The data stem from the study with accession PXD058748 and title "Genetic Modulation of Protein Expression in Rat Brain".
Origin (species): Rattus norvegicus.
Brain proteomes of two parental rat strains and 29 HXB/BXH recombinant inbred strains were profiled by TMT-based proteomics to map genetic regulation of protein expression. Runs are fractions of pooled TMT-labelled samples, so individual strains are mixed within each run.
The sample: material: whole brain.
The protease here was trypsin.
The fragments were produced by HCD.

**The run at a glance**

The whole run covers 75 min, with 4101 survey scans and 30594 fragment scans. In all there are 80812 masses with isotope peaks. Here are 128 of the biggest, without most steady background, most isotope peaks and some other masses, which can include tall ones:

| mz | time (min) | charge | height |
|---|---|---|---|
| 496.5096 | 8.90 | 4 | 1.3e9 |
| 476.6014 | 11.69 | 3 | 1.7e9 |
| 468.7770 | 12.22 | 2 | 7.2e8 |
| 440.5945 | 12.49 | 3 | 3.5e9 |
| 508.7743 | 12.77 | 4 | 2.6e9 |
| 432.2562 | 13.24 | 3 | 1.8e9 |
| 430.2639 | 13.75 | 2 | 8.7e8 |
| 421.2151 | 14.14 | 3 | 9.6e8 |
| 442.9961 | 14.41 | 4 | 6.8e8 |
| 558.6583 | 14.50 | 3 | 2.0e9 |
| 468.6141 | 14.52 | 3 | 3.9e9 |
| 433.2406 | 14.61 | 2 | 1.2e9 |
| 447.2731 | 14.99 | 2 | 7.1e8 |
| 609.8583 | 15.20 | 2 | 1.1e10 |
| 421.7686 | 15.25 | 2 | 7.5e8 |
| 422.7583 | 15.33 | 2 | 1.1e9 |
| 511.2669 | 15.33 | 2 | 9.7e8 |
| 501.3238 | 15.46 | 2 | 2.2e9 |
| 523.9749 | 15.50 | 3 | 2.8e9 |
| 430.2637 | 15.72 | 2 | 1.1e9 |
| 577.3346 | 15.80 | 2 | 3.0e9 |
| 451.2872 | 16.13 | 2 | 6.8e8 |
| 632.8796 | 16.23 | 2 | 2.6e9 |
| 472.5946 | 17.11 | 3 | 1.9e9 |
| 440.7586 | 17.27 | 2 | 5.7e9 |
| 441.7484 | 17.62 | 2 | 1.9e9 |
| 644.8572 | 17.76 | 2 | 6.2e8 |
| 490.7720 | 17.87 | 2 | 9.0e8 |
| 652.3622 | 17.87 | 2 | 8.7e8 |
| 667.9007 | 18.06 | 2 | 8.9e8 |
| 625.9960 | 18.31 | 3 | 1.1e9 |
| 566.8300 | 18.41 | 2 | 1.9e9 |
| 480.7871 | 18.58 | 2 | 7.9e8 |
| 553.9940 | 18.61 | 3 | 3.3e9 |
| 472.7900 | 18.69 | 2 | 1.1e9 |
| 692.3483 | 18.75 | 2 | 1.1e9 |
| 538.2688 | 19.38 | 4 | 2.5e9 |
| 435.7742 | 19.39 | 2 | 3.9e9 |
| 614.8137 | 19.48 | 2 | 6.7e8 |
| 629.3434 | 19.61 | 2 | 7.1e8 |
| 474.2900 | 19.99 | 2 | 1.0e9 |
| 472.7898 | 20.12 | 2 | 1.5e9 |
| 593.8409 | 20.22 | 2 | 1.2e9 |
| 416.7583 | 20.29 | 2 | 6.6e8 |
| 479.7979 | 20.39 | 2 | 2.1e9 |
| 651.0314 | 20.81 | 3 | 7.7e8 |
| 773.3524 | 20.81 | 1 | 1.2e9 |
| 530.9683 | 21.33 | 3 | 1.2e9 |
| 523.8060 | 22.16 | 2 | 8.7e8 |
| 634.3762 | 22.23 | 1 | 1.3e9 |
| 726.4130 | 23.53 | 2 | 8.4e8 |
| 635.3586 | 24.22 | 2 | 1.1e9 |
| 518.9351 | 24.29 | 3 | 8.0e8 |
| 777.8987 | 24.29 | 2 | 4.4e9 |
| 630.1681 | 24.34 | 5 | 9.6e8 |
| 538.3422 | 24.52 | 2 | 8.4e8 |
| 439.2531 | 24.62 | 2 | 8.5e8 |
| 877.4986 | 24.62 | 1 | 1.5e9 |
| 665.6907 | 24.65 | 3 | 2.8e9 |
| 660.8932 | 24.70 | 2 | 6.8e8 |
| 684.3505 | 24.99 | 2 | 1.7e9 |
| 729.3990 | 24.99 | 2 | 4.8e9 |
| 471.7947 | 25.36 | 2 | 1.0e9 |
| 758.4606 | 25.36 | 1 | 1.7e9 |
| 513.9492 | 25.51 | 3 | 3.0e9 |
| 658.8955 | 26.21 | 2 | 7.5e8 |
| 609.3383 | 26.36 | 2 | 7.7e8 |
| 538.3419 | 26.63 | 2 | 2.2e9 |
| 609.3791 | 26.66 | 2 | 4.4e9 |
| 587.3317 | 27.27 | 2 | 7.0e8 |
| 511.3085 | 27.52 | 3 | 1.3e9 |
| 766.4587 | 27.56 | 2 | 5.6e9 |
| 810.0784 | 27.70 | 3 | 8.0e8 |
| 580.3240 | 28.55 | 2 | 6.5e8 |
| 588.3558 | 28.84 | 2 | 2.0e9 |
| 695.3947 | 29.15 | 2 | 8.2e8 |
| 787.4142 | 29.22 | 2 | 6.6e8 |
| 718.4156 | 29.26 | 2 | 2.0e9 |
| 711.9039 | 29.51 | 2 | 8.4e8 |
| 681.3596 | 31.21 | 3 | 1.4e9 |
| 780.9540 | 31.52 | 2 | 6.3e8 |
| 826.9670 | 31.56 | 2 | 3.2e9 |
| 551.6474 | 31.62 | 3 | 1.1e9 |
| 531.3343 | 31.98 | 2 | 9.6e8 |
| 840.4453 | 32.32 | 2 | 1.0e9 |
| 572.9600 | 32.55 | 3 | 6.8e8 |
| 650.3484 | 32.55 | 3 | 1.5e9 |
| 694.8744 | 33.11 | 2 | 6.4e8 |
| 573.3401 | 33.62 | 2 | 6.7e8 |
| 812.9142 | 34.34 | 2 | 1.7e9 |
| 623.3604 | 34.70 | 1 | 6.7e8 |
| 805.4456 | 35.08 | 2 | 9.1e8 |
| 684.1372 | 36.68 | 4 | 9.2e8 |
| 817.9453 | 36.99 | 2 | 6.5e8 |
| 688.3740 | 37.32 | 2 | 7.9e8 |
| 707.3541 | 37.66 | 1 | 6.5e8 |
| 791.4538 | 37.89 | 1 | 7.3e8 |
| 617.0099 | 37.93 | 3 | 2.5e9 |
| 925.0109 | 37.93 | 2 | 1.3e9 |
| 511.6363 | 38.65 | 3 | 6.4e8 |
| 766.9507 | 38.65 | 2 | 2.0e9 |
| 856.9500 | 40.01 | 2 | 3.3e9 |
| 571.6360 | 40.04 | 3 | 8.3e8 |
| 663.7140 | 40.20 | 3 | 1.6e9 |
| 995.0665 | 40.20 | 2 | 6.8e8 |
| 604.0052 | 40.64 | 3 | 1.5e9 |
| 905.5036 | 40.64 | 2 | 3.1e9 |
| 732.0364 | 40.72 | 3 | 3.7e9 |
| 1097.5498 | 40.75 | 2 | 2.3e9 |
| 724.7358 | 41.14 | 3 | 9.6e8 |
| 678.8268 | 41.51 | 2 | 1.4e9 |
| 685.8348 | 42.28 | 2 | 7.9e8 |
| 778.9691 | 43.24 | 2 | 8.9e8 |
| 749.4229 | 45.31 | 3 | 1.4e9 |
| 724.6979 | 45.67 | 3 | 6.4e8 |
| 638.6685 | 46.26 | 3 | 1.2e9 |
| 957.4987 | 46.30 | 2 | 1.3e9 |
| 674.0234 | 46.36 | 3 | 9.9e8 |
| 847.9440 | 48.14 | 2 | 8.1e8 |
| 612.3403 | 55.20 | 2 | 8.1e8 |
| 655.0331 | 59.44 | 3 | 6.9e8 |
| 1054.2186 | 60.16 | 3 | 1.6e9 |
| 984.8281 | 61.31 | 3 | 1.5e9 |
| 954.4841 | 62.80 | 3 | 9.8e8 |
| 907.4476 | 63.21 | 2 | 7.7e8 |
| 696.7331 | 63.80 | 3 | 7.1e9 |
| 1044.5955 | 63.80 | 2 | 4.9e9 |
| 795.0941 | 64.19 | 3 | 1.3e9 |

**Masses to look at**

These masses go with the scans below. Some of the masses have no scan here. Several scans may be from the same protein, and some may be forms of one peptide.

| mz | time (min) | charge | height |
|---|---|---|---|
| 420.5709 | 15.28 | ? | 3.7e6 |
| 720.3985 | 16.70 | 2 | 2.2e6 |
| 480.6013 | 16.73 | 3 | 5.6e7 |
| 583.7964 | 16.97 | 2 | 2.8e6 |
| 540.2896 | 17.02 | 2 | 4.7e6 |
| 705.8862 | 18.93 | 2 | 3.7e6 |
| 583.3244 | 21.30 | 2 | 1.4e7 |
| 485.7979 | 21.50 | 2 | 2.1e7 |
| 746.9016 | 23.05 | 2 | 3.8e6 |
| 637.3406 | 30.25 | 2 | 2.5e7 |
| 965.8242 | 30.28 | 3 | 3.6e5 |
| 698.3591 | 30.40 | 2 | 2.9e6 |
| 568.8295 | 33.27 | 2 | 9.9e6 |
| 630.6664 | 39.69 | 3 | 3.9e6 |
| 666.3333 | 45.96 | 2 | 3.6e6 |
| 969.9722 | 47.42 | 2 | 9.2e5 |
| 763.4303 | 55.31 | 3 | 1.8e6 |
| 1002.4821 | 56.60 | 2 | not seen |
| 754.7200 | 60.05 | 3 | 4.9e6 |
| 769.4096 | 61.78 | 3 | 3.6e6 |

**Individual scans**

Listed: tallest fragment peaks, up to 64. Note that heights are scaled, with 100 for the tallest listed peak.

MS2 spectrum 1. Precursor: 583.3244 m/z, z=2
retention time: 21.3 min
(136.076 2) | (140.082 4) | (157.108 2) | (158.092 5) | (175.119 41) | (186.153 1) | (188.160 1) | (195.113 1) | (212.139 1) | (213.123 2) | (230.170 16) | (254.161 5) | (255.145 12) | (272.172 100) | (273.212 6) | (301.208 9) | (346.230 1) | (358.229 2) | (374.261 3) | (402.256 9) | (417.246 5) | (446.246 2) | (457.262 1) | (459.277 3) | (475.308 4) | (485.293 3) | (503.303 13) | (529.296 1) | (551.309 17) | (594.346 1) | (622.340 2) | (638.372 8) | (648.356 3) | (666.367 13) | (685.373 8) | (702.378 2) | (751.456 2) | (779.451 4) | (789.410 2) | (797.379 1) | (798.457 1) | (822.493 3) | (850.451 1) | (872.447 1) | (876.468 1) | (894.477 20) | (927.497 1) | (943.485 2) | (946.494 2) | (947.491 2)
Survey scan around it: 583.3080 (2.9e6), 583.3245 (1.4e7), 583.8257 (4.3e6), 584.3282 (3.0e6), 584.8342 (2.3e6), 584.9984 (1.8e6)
Interpretation: (tmt)-ATTYIDPR
P(correct): 99%
From: E3 ubiquitin-protein ligase (Itch, A0A0G2K9T1)
Peaks accounted for: 136.076 (imm(Y)); 157.108 (y1-H2O); 158.092 (y1-NH3); 175.119 (y1); 230.170 (cleaved tag); 254.161 (y2-H2O); 255.145 (y2-NH3); 272.172 (y2); 273.212 (a1); 301.208 (b1); 374.261 (a2); 402.256 (b2); 475.308 (a3); 485.293 (b3-H2O); 503.303 (b3); 638.372 (a4); 648.356 (b4-H2O); 666.367 (b4); 751.456 (a5); 779.451 (b5); 876.468 (b6-H2O); 894.477 (b6)

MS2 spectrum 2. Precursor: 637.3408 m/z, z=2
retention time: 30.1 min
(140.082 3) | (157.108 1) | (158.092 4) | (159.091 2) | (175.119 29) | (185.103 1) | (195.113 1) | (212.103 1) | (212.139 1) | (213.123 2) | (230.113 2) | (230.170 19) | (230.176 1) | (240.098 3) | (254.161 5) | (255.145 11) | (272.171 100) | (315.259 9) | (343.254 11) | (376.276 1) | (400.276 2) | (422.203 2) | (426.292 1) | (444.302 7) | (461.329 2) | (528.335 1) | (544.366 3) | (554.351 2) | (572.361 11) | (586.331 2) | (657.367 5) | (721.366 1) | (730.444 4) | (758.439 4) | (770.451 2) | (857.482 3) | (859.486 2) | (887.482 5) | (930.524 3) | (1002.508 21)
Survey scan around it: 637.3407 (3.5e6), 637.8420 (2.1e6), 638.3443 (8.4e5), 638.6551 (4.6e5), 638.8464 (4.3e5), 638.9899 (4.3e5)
Interpretation: (tmt)-ITQWEDPR
P(correct): 99%
From: E3 ubiquitin-protein ligase (Itch, A0A0G2K9T1)
Peaks accounted for: 157.108 (y1-H2O); 158.092 (y1-NH3); 159.091 (imm(W)); 175.119 (y1); 212.103 (internal TQ-H2O); 230.113 (internal TQ); 230.170 (cleaved tag); 254.161 (y2-H2O); 255.145 (y2-NH3); 272.171 (y2); 315.259 (a1); 343.254 (b1); 426.292 (b2-H2O); 444.302 (b2); 544.366 (a3); 554.351 (b3-H2O); 572.361 (b3); 730.444 (a4); 758.439 (b4); 859.486 (a5); 887.482 (b5); 1002.508 (b6)

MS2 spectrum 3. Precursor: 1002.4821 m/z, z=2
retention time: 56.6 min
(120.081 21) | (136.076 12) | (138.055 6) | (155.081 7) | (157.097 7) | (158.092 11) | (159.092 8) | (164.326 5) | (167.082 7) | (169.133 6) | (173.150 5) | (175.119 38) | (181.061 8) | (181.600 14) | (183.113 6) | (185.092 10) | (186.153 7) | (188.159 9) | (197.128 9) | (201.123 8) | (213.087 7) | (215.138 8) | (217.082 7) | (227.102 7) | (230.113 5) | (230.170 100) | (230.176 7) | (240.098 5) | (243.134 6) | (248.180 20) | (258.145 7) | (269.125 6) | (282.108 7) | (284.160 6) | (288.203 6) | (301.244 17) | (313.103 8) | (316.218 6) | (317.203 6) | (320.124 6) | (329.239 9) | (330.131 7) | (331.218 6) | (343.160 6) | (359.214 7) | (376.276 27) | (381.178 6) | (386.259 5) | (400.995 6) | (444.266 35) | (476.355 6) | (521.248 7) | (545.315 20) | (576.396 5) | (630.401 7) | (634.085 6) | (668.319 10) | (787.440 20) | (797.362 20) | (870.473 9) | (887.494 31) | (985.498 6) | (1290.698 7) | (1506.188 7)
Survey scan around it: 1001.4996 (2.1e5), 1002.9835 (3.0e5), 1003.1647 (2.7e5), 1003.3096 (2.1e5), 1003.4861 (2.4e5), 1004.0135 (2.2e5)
Interpretation: (tmt)-VDTLETFGDEFSGMAR
P(correct): 95%
From: Semaphorin-6A (Sema6a, D3ZAX7)
Peaks accounted for: 120.081 (imm(F)); 158.092 (y1-NH3); 175.119 (y1); 230.170 (cleaved tag); 301.244 (a1); 320.124 (internal FGD); 329.239 (b1); 444.266 (b2); 521.248 (y5); 545.315 (b3); 668.319 (y6); 787.440 (b5); 797.362 (y7); 870.473 (b6-H2O)

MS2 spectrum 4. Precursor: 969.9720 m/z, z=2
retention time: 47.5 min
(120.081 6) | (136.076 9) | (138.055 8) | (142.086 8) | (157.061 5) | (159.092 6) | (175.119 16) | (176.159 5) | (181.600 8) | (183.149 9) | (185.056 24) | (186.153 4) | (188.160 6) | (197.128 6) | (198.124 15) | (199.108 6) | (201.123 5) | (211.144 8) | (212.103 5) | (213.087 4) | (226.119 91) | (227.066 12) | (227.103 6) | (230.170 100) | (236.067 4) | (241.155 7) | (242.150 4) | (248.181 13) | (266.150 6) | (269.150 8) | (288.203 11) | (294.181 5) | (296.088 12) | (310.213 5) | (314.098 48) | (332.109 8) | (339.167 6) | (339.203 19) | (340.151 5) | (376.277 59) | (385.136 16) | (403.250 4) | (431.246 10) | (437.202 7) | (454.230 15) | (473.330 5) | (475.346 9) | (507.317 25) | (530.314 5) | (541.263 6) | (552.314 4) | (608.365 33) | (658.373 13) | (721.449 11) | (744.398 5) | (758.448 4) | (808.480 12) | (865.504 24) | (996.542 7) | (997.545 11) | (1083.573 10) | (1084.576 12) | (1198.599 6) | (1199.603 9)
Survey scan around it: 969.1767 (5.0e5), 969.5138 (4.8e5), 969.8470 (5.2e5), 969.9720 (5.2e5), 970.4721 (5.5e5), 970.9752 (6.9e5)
Interpretation: (ac)-SDSAPQLDSMGSLTMK(tmt)
P(correct): 99%
From: E3 ubiquitin-protein ligase (Itch, A0A0G2K9T1)
Peaks accounted for: 227.066 (b2-H2O); 230.170 (cleaved tag); 314.098 (b3-H2O); 332.109 (b3); 339.203 (internal PQL); 376.277 (y1); 385.136 (b4-H2O); 454.230 (internal PQLD); 507.317 (y2); 541.263 (internal PQLDS); 608.365 (y3); 721.449 (y4); 808.480 (y5); 865.504 (y6); 996.542 (y7); 1083.573 (y8); 1084.576 (y8 13C); 1198.599 (y9)

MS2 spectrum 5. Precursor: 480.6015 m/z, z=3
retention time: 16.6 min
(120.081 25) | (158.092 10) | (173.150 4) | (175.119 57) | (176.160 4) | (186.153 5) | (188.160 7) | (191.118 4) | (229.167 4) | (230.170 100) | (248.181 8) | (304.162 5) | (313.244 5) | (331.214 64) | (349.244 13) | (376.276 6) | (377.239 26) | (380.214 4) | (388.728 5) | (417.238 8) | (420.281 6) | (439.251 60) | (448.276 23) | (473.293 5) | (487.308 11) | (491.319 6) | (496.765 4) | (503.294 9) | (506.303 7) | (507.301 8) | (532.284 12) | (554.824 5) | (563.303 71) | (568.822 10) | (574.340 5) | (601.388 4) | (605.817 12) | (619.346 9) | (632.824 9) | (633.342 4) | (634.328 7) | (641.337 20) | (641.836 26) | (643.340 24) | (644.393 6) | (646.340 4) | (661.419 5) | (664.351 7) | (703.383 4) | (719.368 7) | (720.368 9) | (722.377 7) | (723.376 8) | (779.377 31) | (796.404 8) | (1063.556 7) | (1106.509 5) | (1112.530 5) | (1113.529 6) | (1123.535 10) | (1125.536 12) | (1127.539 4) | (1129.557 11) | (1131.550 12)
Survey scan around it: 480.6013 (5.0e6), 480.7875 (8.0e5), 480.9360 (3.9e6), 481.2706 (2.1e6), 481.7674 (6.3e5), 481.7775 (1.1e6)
Interpretation: (tmt)-FADTDK(tmt)ER
P(correct): 99%
From: CUGBP Elav-like family member 4 (Celf4, A0A8I5ZKE7)
Peaks accounted for: 120.081 (imm(F)); 158.092 (y1-NH3); 175.119 (y1); 230.170 (cleaved tag); 304.162 (y2); 331.214 (y3(2+)); 349.244 (a1); 377.239 (b1); 380.214 (y4-NH3(2+)); 388.728 (y4(2+)); 420.281 (a2); 439.251 (y5(2+)); 448.276 (b2); 473.293 (internal DK(tmt)); 487.308 (internal K(tmt)E); 496.765 (y6(2+)); 532.284 (y7(2+)); 563.303 (b3); 568.822 (b6(2+)); 574.340 (internal TDK(tmt)); 633.342 (b7(2+)); 644.393 (y3-NH3); 646.340 (b4-H2O); 661.419 (y3); 664.351 (b4); 703.383 (internal TDK(tmt)E); 779.377 (b5); 1063.556 (y7)

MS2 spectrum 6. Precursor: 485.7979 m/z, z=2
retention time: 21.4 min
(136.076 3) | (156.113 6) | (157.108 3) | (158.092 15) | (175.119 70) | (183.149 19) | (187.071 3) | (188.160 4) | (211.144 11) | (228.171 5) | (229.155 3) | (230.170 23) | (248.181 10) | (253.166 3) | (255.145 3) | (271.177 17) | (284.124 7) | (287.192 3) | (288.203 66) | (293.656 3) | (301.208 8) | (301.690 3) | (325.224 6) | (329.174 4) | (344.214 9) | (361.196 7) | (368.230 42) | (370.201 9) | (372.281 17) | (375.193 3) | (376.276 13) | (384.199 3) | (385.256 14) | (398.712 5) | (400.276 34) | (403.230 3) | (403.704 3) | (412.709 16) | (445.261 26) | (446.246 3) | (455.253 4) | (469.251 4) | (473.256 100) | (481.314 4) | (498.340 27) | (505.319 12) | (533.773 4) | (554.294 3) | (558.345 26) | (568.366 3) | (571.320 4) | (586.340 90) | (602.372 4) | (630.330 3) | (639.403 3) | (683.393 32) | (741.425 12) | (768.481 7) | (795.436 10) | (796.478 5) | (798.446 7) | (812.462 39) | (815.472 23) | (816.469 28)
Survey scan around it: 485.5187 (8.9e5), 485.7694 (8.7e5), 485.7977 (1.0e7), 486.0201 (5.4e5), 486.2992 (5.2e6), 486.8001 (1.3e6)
Interpretation: (tmt)-GGELPLR
P(correct): 99%
From: Type-1 angiotensin II receptor-associated protein (Agtrap, Q642A2)
Peaks accounted for: 157.108 (y1-H2O); 158.092 (y1-NH3); 175.119 (y1); 183.149 (internal LP-CO); 187.071 (internal GE); 211.144 (internal LP); 230.170 (cleaved tag); 271.177 (y2-NH3); 287.192 (b1); 288.203 (y2); 344.214 (b2); 368.230 (y3-NH3); 385.256 (y3); 445.261 (a3); 473.256 (b3); 481.314 (y4-NH3); 498.340 (y4); 558.345 (a4); 586.340 (b4); 683.393 (b5); 768.481 (a6); 796.478 (b6)

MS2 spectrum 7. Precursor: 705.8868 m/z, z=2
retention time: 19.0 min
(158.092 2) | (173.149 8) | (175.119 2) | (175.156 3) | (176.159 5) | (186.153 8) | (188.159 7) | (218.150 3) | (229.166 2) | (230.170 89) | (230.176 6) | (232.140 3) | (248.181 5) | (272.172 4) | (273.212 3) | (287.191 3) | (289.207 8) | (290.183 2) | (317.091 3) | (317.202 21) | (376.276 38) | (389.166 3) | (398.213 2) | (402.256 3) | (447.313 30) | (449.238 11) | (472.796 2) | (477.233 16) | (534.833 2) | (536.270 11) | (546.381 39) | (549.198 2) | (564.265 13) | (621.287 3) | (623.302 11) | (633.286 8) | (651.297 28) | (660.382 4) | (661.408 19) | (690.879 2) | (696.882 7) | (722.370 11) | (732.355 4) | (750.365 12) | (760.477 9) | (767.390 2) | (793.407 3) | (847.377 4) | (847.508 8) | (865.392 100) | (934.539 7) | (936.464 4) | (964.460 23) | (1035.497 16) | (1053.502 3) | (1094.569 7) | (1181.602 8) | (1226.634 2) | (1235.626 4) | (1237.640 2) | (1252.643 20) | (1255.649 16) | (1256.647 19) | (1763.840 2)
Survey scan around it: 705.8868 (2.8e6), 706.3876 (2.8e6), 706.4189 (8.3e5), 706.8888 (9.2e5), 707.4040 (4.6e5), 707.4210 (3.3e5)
Interpretation: (tmt)-SC(cam)SSVDVAK(tmt)
P(correct): 99%
From: Mitochondrial ribonuclease P catalytic subunit (Prorp, B5DF07)
Peaks accounted for: 230.170 (cleaved tag); 289.207 (a1); 317.202 (b1); 376.276 (y1); 389.166 (internal SSVD); 447.313 (y2); 449.238 (a2); 477.233 (b2); 536.270 (a3); 546.381 (y3); 564.265 (b3); 623.302 (a4); 633.286 (b4-H2O); 651.297 (b4); 661.408 (y4); 696.882 (precursor-H2O(2+)); 722.370 (a5); 732.355 (b5-H2O); 750.365 (b5); 760.477 (y5); 847.377 (b6-H2O); 847.508 (y6); 865.392 (b6); 934.539 (y7); 936.464 (a7); 964.460 (b7); 1035.497 (b8); 1094.569 (y8)

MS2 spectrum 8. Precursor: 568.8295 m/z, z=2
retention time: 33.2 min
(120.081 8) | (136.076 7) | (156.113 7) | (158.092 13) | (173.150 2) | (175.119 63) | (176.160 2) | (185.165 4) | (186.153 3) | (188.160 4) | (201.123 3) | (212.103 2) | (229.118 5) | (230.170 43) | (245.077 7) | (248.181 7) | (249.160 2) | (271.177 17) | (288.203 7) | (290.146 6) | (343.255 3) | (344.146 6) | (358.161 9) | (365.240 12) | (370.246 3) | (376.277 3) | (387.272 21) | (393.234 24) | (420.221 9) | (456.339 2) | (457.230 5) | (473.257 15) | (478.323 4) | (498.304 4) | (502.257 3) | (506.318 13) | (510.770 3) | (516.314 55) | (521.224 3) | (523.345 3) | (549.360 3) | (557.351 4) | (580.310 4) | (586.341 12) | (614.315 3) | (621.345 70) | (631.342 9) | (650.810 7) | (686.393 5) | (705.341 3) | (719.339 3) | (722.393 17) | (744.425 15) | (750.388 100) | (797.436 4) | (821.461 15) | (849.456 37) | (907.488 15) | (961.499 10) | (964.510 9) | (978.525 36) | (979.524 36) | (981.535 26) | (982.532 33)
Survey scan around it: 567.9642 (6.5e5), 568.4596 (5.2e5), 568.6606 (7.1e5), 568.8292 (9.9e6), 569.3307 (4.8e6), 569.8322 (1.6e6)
Interpretation: (tmt)-YIDEVIR
P(correct): 99%
From: Voltage-dependent calcium channel subunit alpha-2/delta-2 (Cacna2d2, Q8CFG6)
Peaks accounted for: 136.076 (imm(Y)); 158.092 (y1-NH3); 175.119 (y1); 201.123 (internal ID-CO); 229.118 (internal ID); 230.170 (cleaved tag); 245.077 (internal DE); 271.177 (y2-NH3); 288.203 (y2); 344.146 (internal DEV); 358.161 (internal IDE); 365.240 (a1); 370.246 (y3-NH3); 387.272 (y3); 393.234 (b1); 457.230 (internal IDEV); 478.323 (a2); 498.304 (y4-H2O); 506.318 (b2); 516.314 (y4); 614.315 (y5-NH3); 621.345 (b3); 631.342 (y5); 722.393 (a4); 744.425 (y6); 750.388 (b4); 821.461 (a5); 849.456 (b5)

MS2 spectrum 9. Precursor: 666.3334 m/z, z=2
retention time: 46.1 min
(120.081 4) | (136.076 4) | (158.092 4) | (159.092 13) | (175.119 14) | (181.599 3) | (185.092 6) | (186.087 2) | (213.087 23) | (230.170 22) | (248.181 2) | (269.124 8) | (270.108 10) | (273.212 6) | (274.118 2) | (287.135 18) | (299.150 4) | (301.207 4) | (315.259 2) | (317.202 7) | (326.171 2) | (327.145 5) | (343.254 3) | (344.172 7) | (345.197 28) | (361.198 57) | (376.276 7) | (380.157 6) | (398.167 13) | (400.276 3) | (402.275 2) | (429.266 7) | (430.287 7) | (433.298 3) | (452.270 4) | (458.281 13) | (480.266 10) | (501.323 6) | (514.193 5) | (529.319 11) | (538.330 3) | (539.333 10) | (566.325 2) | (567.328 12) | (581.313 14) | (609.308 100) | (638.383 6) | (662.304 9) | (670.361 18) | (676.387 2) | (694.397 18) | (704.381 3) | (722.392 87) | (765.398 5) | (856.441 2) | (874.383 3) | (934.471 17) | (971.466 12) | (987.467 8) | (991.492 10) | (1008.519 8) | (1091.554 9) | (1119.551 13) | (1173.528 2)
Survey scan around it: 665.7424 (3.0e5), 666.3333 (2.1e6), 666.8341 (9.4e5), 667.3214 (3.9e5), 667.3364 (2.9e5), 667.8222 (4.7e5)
Interpretation: (tmt)-DLPDWDWR
P(correct): 99%
From: Ubiquitin carboxyl-terminal hydrolase CYLD (Cyld, Q66H62)
Peaks accounted for: 158.092 (y1-NH3); 159.092 (imm(W)); 175.119 (y1); 230.170 (cleaved tag); 317.202 (a1); 326.171 (internal LPD); 344.172 (y2-NH3); 345.197 (b1); 361.198 (y2); 430.287 (a2); 458.281 (b2); 514.193 (internal PDWD); 662.304 (y4); 670.361 (b4); 856.441 (b5); 874.383 (y6); 971.466 (b6); 987.467 (y7)

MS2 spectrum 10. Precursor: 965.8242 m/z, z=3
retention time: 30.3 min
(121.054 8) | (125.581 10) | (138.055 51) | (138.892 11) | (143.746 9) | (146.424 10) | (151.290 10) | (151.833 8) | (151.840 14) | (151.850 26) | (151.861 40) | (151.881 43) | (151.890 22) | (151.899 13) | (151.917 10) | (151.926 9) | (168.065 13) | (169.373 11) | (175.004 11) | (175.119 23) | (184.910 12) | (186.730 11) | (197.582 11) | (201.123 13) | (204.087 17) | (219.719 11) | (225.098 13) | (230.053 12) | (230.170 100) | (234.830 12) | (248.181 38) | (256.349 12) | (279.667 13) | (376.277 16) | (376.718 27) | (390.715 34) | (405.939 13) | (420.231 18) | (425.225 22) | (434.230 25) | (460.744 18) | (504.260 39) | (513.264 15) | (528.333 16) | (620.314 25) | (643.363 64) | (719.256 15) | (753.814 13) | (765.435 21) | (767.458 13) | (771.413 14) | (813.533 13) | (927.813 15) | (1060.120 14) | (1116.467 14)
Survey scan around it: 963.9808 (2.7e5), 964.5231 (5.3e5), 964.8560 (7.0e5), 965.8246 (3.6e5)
Interpretation: (tmt)-GLQDHSASVDLDSSTSSTLSNTSK(tmt)
P(correct): 90%
From: TBC1 domain family member 1 (Tbc1d1, A0A8I5ZMX5)
Peaks accounted for: 230.170 (cleaved tag); 376.277 (y1); 390.715 (b5(2+)); 425.225 (b6-H2O(2+)); 434.230 (b6(2+)); 460.744 (b7-H2O(2+)); 504.260 (b8-H2O(2+)); 513.264 (b8(2+)); 528.333 (b3); 620.314 (b10(2+)); 643.363 (b4); 765.435 (y5)

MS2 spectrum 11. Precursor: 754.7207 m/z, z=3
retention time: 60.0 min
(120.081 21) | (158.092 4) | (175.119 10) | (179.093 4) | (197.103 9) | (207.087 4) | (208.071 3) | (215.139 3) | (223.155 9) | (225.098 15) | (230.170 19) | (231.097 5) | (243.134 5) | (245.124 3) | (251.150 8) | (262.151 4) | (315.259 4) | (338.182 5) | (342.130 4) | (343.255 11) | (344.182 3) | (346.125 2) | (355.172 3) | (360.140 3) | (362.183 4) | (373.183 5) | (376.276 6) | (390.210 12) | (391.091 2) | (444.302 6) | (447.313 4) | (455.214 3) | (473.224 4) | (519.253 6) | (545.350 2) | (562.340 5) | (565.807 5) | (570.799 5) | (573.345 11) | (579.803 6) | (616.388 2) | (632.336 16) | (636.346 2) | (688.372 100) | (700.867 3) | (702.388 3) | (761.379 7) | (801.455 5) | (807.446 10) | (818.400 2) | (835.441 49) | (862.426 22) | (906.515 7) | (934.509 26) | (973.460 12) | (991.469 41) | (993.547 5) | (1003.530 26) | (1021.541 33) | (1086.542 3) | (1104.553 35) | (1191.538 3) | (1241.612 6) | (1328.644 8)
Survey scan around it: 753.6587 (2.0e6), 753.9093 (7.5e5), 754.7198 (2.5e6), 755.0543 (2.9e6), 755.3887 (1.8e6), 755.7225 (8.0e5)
Interpretation: (tmt)-LTEDFVSHLETELEQSR
P(correct): 99%
From: Ecotropic viral integration site 5-like (Evi5l, A0A0G2K1A4)
Peaks accounted for: 120.081 (imm(F)); 158.092 (y1-NH3); 175.119 (y1); 197.103 (internal SH-CO); 207.087 (internal SH-H2O); 215.139 (internal LE-CO); 223.155 (internal HL-CO); 225.098 (internal SH); 230.170 (cleaved tag); 231.097 (internal TE); 243.134 (internal LE); 245.124 (y2-NH3); 251.150 (internal HL); 262.151 (y2); 315.259 (a1); 338.182 (internal SHL); 342.130 (internal ETE-H2O); 343.255 (b1); 344.182 (internal LET); 346.125 (internal TED); 360.140 (internal ETE); 373.183 (y3-NH3); 390.210 (y3); 444.302 (b2); 473.224 (internal LETE); 519.253 (y4); 545.350 (a3); 570.799 (b8-H2O(2+)); 573.345 (b3); 579.803 (b8(2+)); 632.336 (y5); 636.346 (b9(2+)); 688.372 (b4); 700.867 (b10(2+)); 761.379 (y6); 807.446 (a5); 835.441 (b5); 862.426 (y7); 906.515 (a6); 934.509 (b6); 973.460 (y8-H2O); 991.469 (y8); 993.547 (a7); 1003.530 (b7-H2O); 1021.541 (b7); 1086.542 (y9-H2O); 1104.553 (y9); 1241.612 (y10); 1328.644 (y11)

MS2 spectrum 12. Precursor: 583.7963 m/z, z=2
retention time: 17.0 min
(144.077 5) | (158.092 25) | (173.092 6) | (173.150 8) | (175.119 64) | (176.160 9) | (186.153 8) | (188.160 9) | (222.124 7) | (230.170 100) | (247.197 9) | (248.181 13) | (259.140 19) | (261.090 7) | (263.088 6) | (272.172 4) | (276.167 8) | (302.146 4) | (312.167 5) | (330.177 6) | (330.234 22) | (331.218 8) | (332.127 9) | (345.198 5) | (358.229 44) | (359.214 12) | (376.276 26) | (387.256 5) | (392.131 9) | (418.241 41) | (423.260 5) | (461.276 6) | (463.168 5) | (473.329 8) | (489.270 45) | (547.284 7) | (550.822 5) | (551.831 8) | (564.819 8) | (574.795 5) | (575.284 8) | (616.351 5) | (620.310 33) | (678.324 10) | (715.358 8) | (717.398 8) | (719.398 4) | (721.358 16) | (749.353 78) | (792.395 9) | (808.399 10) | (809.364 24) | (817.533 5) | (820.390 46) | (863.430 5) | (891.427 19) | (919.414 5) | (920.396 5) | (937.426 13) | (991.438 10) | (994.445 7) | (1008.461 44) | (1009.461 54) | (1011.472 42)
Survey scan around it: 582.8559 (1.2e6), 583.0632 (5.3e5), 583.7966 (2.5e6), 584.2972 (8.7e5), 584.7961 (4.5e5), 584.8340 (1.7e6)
Interpretation: (tmt)-QMMEAATR
P(correct): 99%
From: U4/U6 small nuclear ribonucleoprotein Prp3 (Prpf3, A0A8I6GK69)
Peaks accounted for: 158.092 (y1-NH3); 173.092 (internal AT); 175.119 (y1); 230.170 (cleaved tag); 259.140 (y2-NH3); 261.090 (internal ME); 263.088 (internal MM); 276.167 (y2); 330.177 (y3-NH3); 330.234 (a1); 332.127 (internal MEA); 358.229 (b1); 392.131 (internal MME); 418.241 (y4); 461.276 (a2); 463.168 (internal MMEA); 489.270 (b2); 547.284 (y5); 574.795 (precursor-H2O(2+)); 575.284 (precursor-NH3(2+)); 620.310 (b3); 678.324 (y6); 721.358 (a4); 749.353 (b4); 792.395 (a5); 809.364 (y7); 820.390 (b5); 863.430 (a6); 891.427 (b6)

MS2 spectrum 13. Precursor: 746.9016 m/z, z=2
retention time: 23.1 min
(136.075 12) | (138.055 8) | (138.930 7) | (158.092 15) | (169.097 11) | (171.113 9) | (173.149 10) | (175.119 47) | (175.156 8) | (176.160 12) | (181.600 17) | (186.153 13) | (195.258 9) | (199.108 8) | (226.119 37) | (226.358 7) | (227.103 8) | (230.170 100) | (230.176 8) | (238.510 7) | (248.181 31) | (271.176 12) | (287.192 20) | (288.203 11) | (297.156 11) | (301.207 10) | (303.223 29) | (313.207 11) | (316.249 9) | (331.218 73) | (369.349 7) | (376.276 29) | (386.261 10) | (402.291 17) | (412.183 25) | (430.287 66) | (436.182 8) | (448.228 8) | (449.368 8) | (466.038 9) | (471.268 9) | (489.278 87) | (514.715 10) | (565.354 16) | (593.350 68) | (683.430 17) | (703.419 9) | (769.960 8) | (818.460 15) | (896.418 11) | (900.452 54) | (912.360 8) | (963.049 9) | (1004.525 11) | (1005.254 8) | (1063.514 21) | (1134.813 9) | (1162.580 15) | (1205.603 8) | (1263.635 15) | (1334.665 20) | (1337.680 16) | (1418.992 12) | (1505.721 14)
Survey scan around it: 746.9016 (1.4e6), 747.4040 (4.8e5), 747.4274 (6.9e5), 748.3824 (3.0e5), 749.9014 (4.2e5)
Interpretation: (tmt)-TVYPQADSNLR
P(correct): 99%
From: Nuclear pore complex protein Nup133 (Nup133, D3Z8B2)
Peaks accounted for: 136.075 (imm(Y)); 158.092 (y1-NH3); 175.119 (y1); 226.119 (internal PQ); 230.170 (cleaved tag); 271.176 (y2-NH3); 288.203 (y2); 297.156 (internal PQA); 303.223 (a1); 331.218 (b1); 402.291 (a2); 412.183 (internal PQAD); 430.287 (b2); 471.268 (y4-H2O); 489.278 (y4); 565.354 (a3); 593.350 (b3); 818.460 (b5); 900.452 (y8); 1004.525 (b7); 1063.514 (y9); 1162.580 (y10); 1205.603 (b9)

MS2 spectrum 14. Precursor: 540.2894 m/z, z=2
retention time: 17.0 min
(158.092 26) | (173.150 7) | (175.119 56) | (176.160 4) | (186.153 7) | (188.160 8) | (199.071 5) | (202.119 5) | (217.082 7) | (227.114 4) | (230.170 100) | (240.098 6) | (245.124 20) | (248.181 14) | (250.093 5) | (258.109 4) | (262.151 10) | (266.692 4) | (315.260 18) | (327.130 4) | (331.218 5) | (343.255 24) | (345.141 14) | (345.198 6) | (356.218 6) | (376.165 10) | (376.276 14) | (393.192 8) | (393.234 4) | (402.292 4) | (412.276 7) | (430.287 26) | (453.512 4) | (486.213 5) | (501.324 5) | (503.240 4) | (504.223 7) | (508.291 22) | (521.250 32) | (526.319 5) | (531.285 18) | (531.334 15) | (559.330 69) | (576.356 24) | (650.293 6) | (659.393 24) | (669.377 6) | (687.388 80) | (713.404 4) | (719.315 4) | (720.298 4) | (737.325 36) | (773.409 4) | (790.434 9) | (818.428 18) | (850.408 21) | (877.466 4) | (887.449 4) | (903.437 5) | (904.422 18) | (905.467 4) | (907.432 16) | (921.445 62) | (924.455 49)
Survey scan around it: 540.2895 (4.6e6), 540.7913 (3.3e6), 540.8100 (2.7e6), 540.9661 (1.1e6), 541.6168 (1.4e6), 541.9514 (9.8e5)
Interpretation: (tmt)-LSEQMSR
P(correct): 99%
From: Hedgehog acyltransferase-like (Hhatl, D4A9P9)
Peaks accounted for: 158.092 (y1-NH3); 175.119 (y1); 199.071 (internal SE-H2O); 217.082 (internal SE); 230.170 (cleaved tag); 240.098 (internal EQ-H2O); 245.124 (y2-NH3); 258.109 (internal EQ); 262.151 (y2); 315.260 (a1); 327.130 (internal SEQ-H2O); 343.255 (b1); 345.141 (internal SEQ); 376.165 (y3-NH3); 393.192 (y3); 402.292 (a2); 412.276 (b2-H2O); 430.287 (b2); 503.240 (y4-H2O); 504.223 (y4-NH3); 521.250 (y4); 531.285 (precursor-H2O(2+)); 531.334 (a3); 559.330 (b3); 650.293 (y5); 659.393 (a4); 669.377 (b4-H2O); 687.388 (b4); 719.315 (y6-H2O); 720.298 (y6-NH3); 737.325 (y6); 790.434 (a5); 818.428 (b5); 877.466 (a6); 887.449 (b6-H2O); 905.467 (b6)

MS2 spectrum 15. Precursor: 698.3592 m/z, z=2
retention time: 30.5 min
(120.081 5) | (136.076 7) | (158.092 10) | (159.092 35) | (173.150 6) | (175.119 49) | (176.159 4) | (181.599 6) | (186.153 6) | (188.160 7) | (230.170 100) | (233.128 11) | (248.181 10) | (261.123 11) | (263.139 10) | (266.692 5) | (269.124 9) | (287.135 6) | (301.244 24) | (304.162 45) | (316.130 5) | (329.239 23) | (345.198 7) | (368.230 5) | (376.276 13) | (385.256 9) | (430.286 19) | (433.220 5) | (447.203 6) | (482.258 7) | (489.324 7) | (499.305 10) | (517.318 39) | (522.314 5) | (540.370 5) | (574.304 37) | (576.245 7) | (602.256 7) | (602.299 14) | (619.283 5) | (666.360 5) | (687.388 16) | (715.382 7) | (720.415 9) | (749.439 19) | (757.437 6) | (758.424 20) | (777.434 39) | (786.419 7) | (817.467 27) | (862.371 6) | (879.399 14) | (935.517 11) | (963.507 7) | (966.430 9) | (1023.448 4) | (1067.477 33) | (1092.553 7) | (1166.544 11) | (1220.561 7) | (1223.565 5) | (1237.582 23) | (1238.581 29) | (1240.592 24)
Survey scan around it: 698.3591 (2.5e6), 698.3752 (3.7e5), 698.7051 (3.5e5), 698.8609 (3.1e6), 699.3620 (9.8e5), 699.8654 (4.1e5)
Interpretation: (tmt)-VTSPYWEER
P(correct): 99%
From: Ubiquitin carboxyl-terminal hydrolase CYLD (Cyld, Q66H62)
Peaks accounted for: 136.076 (imm(Y)); 158.092 (y1-NH3); 159.092 (imm(W)); 175.119 (y1); 230.170 (cleaved tag); 233.128 (internal PY-CO); 261.123 (internal PY); 287.135 (y2-NH3); 301.244 (a1); 304.162 (y2); 316.130 (internal WE); 329.239 (b1); 430.286 (b2); 447.203 (internal PYW); 489.324 (a3); 499.305 (b3-H2O); 517.318 (b3); 576.245 (internal PYWE); 602.256 (y4-NH3); 619.283 (y4); 749.439 (a5); 777.434 (b5); 862.371 (y6-NH3); 879.399 (y6); 935.517 (a6); 963.507 (b6); 966.430 (y7); 1067.477 (y8); 1092.553 (b7)

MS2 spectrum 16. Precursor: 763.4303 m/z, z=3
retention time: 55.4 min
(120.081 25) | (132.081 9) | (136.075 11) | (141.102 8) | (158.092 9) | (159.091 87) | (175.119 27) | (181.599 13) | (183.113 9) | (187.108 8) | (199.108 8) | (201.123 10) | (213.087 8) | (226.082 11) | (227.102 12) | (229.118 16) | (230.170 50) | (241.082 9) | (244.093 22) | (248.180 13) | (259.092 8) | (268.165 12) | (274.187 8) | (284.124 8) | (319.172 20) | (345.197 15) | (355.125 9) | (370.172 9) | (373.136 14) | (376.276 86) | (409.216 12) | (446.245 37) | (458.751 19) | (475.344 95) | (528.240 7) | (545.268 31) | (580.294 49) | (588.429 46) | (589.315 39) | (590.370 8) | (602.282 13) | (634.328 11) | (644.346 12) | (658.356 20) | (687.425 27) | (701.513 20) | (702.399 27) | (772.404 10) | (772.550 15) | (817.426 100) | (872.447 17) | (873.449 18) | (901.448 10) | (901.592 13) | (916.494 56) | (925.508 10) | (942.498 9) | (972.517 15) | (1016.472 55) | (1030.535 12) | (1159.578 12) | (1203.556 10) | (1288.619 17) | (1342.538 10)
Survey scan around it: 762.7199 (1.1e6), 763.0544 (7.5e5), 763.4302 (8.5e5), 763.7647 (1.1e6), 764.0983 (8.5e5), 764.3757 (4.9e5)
Interpretation: (tmt)-GSSQLDVNEEVEALIVK(tmt)
P(correct): 99%
From: Multidrug resistance-associated protein 1 (Abcc1, Q8CG09)
Peaks accounted for: 230.170 (cleaved tag); 355.125 (internal NEE-H2O); 373.136 (internal NEE); 376.276 (y1); 475.344 (y2); 588.429 (y3); 589.315 (b4); 701.513 (y4); 702.399 (b5); 772.550 (y5); 817.426 (b6); 901.592 (y6); 916.494 (b7); 1030.535 (b8); 1159.578 (b9); 1288.619 (b10)

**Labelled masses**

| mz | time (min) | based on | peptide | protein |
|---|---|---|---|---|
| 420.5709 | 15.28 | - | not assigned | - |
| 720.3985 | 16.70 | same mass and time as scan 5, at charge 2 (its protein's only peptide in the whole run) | (tmt)-FADTDK(tmt)ER | Celf4 (rests on one peptide) |
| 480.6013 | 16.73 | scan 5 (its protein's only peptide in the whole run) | (tmt)-FADTDK(tmt)ER | Celf4 (rests on one peptide) |
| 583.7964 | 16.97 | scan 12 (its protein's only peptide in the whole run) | (tmt)-QMMEAATR | Prpf3 (rests on one peptide) |
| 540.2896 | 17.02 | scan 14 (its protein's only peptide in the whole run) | (tmt)-LSEQMSR | Hhatl (rests on one peptide) |
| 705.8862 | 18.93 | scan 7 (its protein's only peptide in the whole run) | (tmt)-SC(cam)SSVDVAK(tmt) | Prorp (rests on one peptide) |
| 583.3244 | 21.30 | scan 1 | (tmt)-ATTYIDPR | Itch |
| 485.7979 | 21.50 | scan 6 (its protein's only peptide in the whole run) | (tmt)-GGELPLR | Agtrap (rests on one peptide) |
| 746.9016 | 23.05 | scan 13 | (tmt)-TVYPQADSNLR | Nup133 |
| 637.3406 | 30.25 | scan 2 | (tmt)-ITQWEDPR | Itch |
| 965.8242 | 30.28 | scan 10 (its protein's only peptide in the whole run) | (tmt)-GLQDHSASVDLDSSTSSTLSNTSK(tmt) | Tbc1d1 (rests on one peptide) |
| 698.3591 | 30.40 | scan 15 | (tmt)-VTSPYWEER | Cyld |
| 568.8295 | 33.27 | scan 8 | (tmt)-YIDEVIR | Cacna2d2 |
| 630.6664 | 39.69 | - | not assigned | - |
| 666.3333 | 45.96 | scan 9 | (tmt)-DLPDWDWR | Cyld |
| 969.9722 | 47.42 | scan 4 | (ac)-SDSAPQLDSMGSLTMK(tmt) | Itch |
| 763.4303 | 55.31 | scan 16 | (tmt)-GSSQLDVNEEVEALIVK(tmt) | Abcc1 |
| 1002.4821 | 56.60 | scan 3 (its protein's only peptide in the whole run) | (tmt)-VDTLETFGDEFSGMAR | Sema6a (rests on one peptide) |
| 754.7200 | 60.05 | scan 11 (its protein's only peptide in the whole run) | (tmt)-LTEDFVSHLETELEQSR | Evi5l (rests on one peptide) |
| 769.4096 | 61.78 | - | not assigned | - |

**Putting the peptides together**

- Scans 1, 2 and 4: 3 peptides of E3 ubiquitin-protein ligase (Itch, A0A0G2K9T1). These scans cover residues 2-17, 424-431 and 464-471 of its 864 residues.
- Scans 9 and 15: 2 peptides of Ubiquitin carboxyl-terminal hydrolase CYLD (Cyld, Q66H62). These scans cover residues 11-19 and 840-847 of its 953 residues.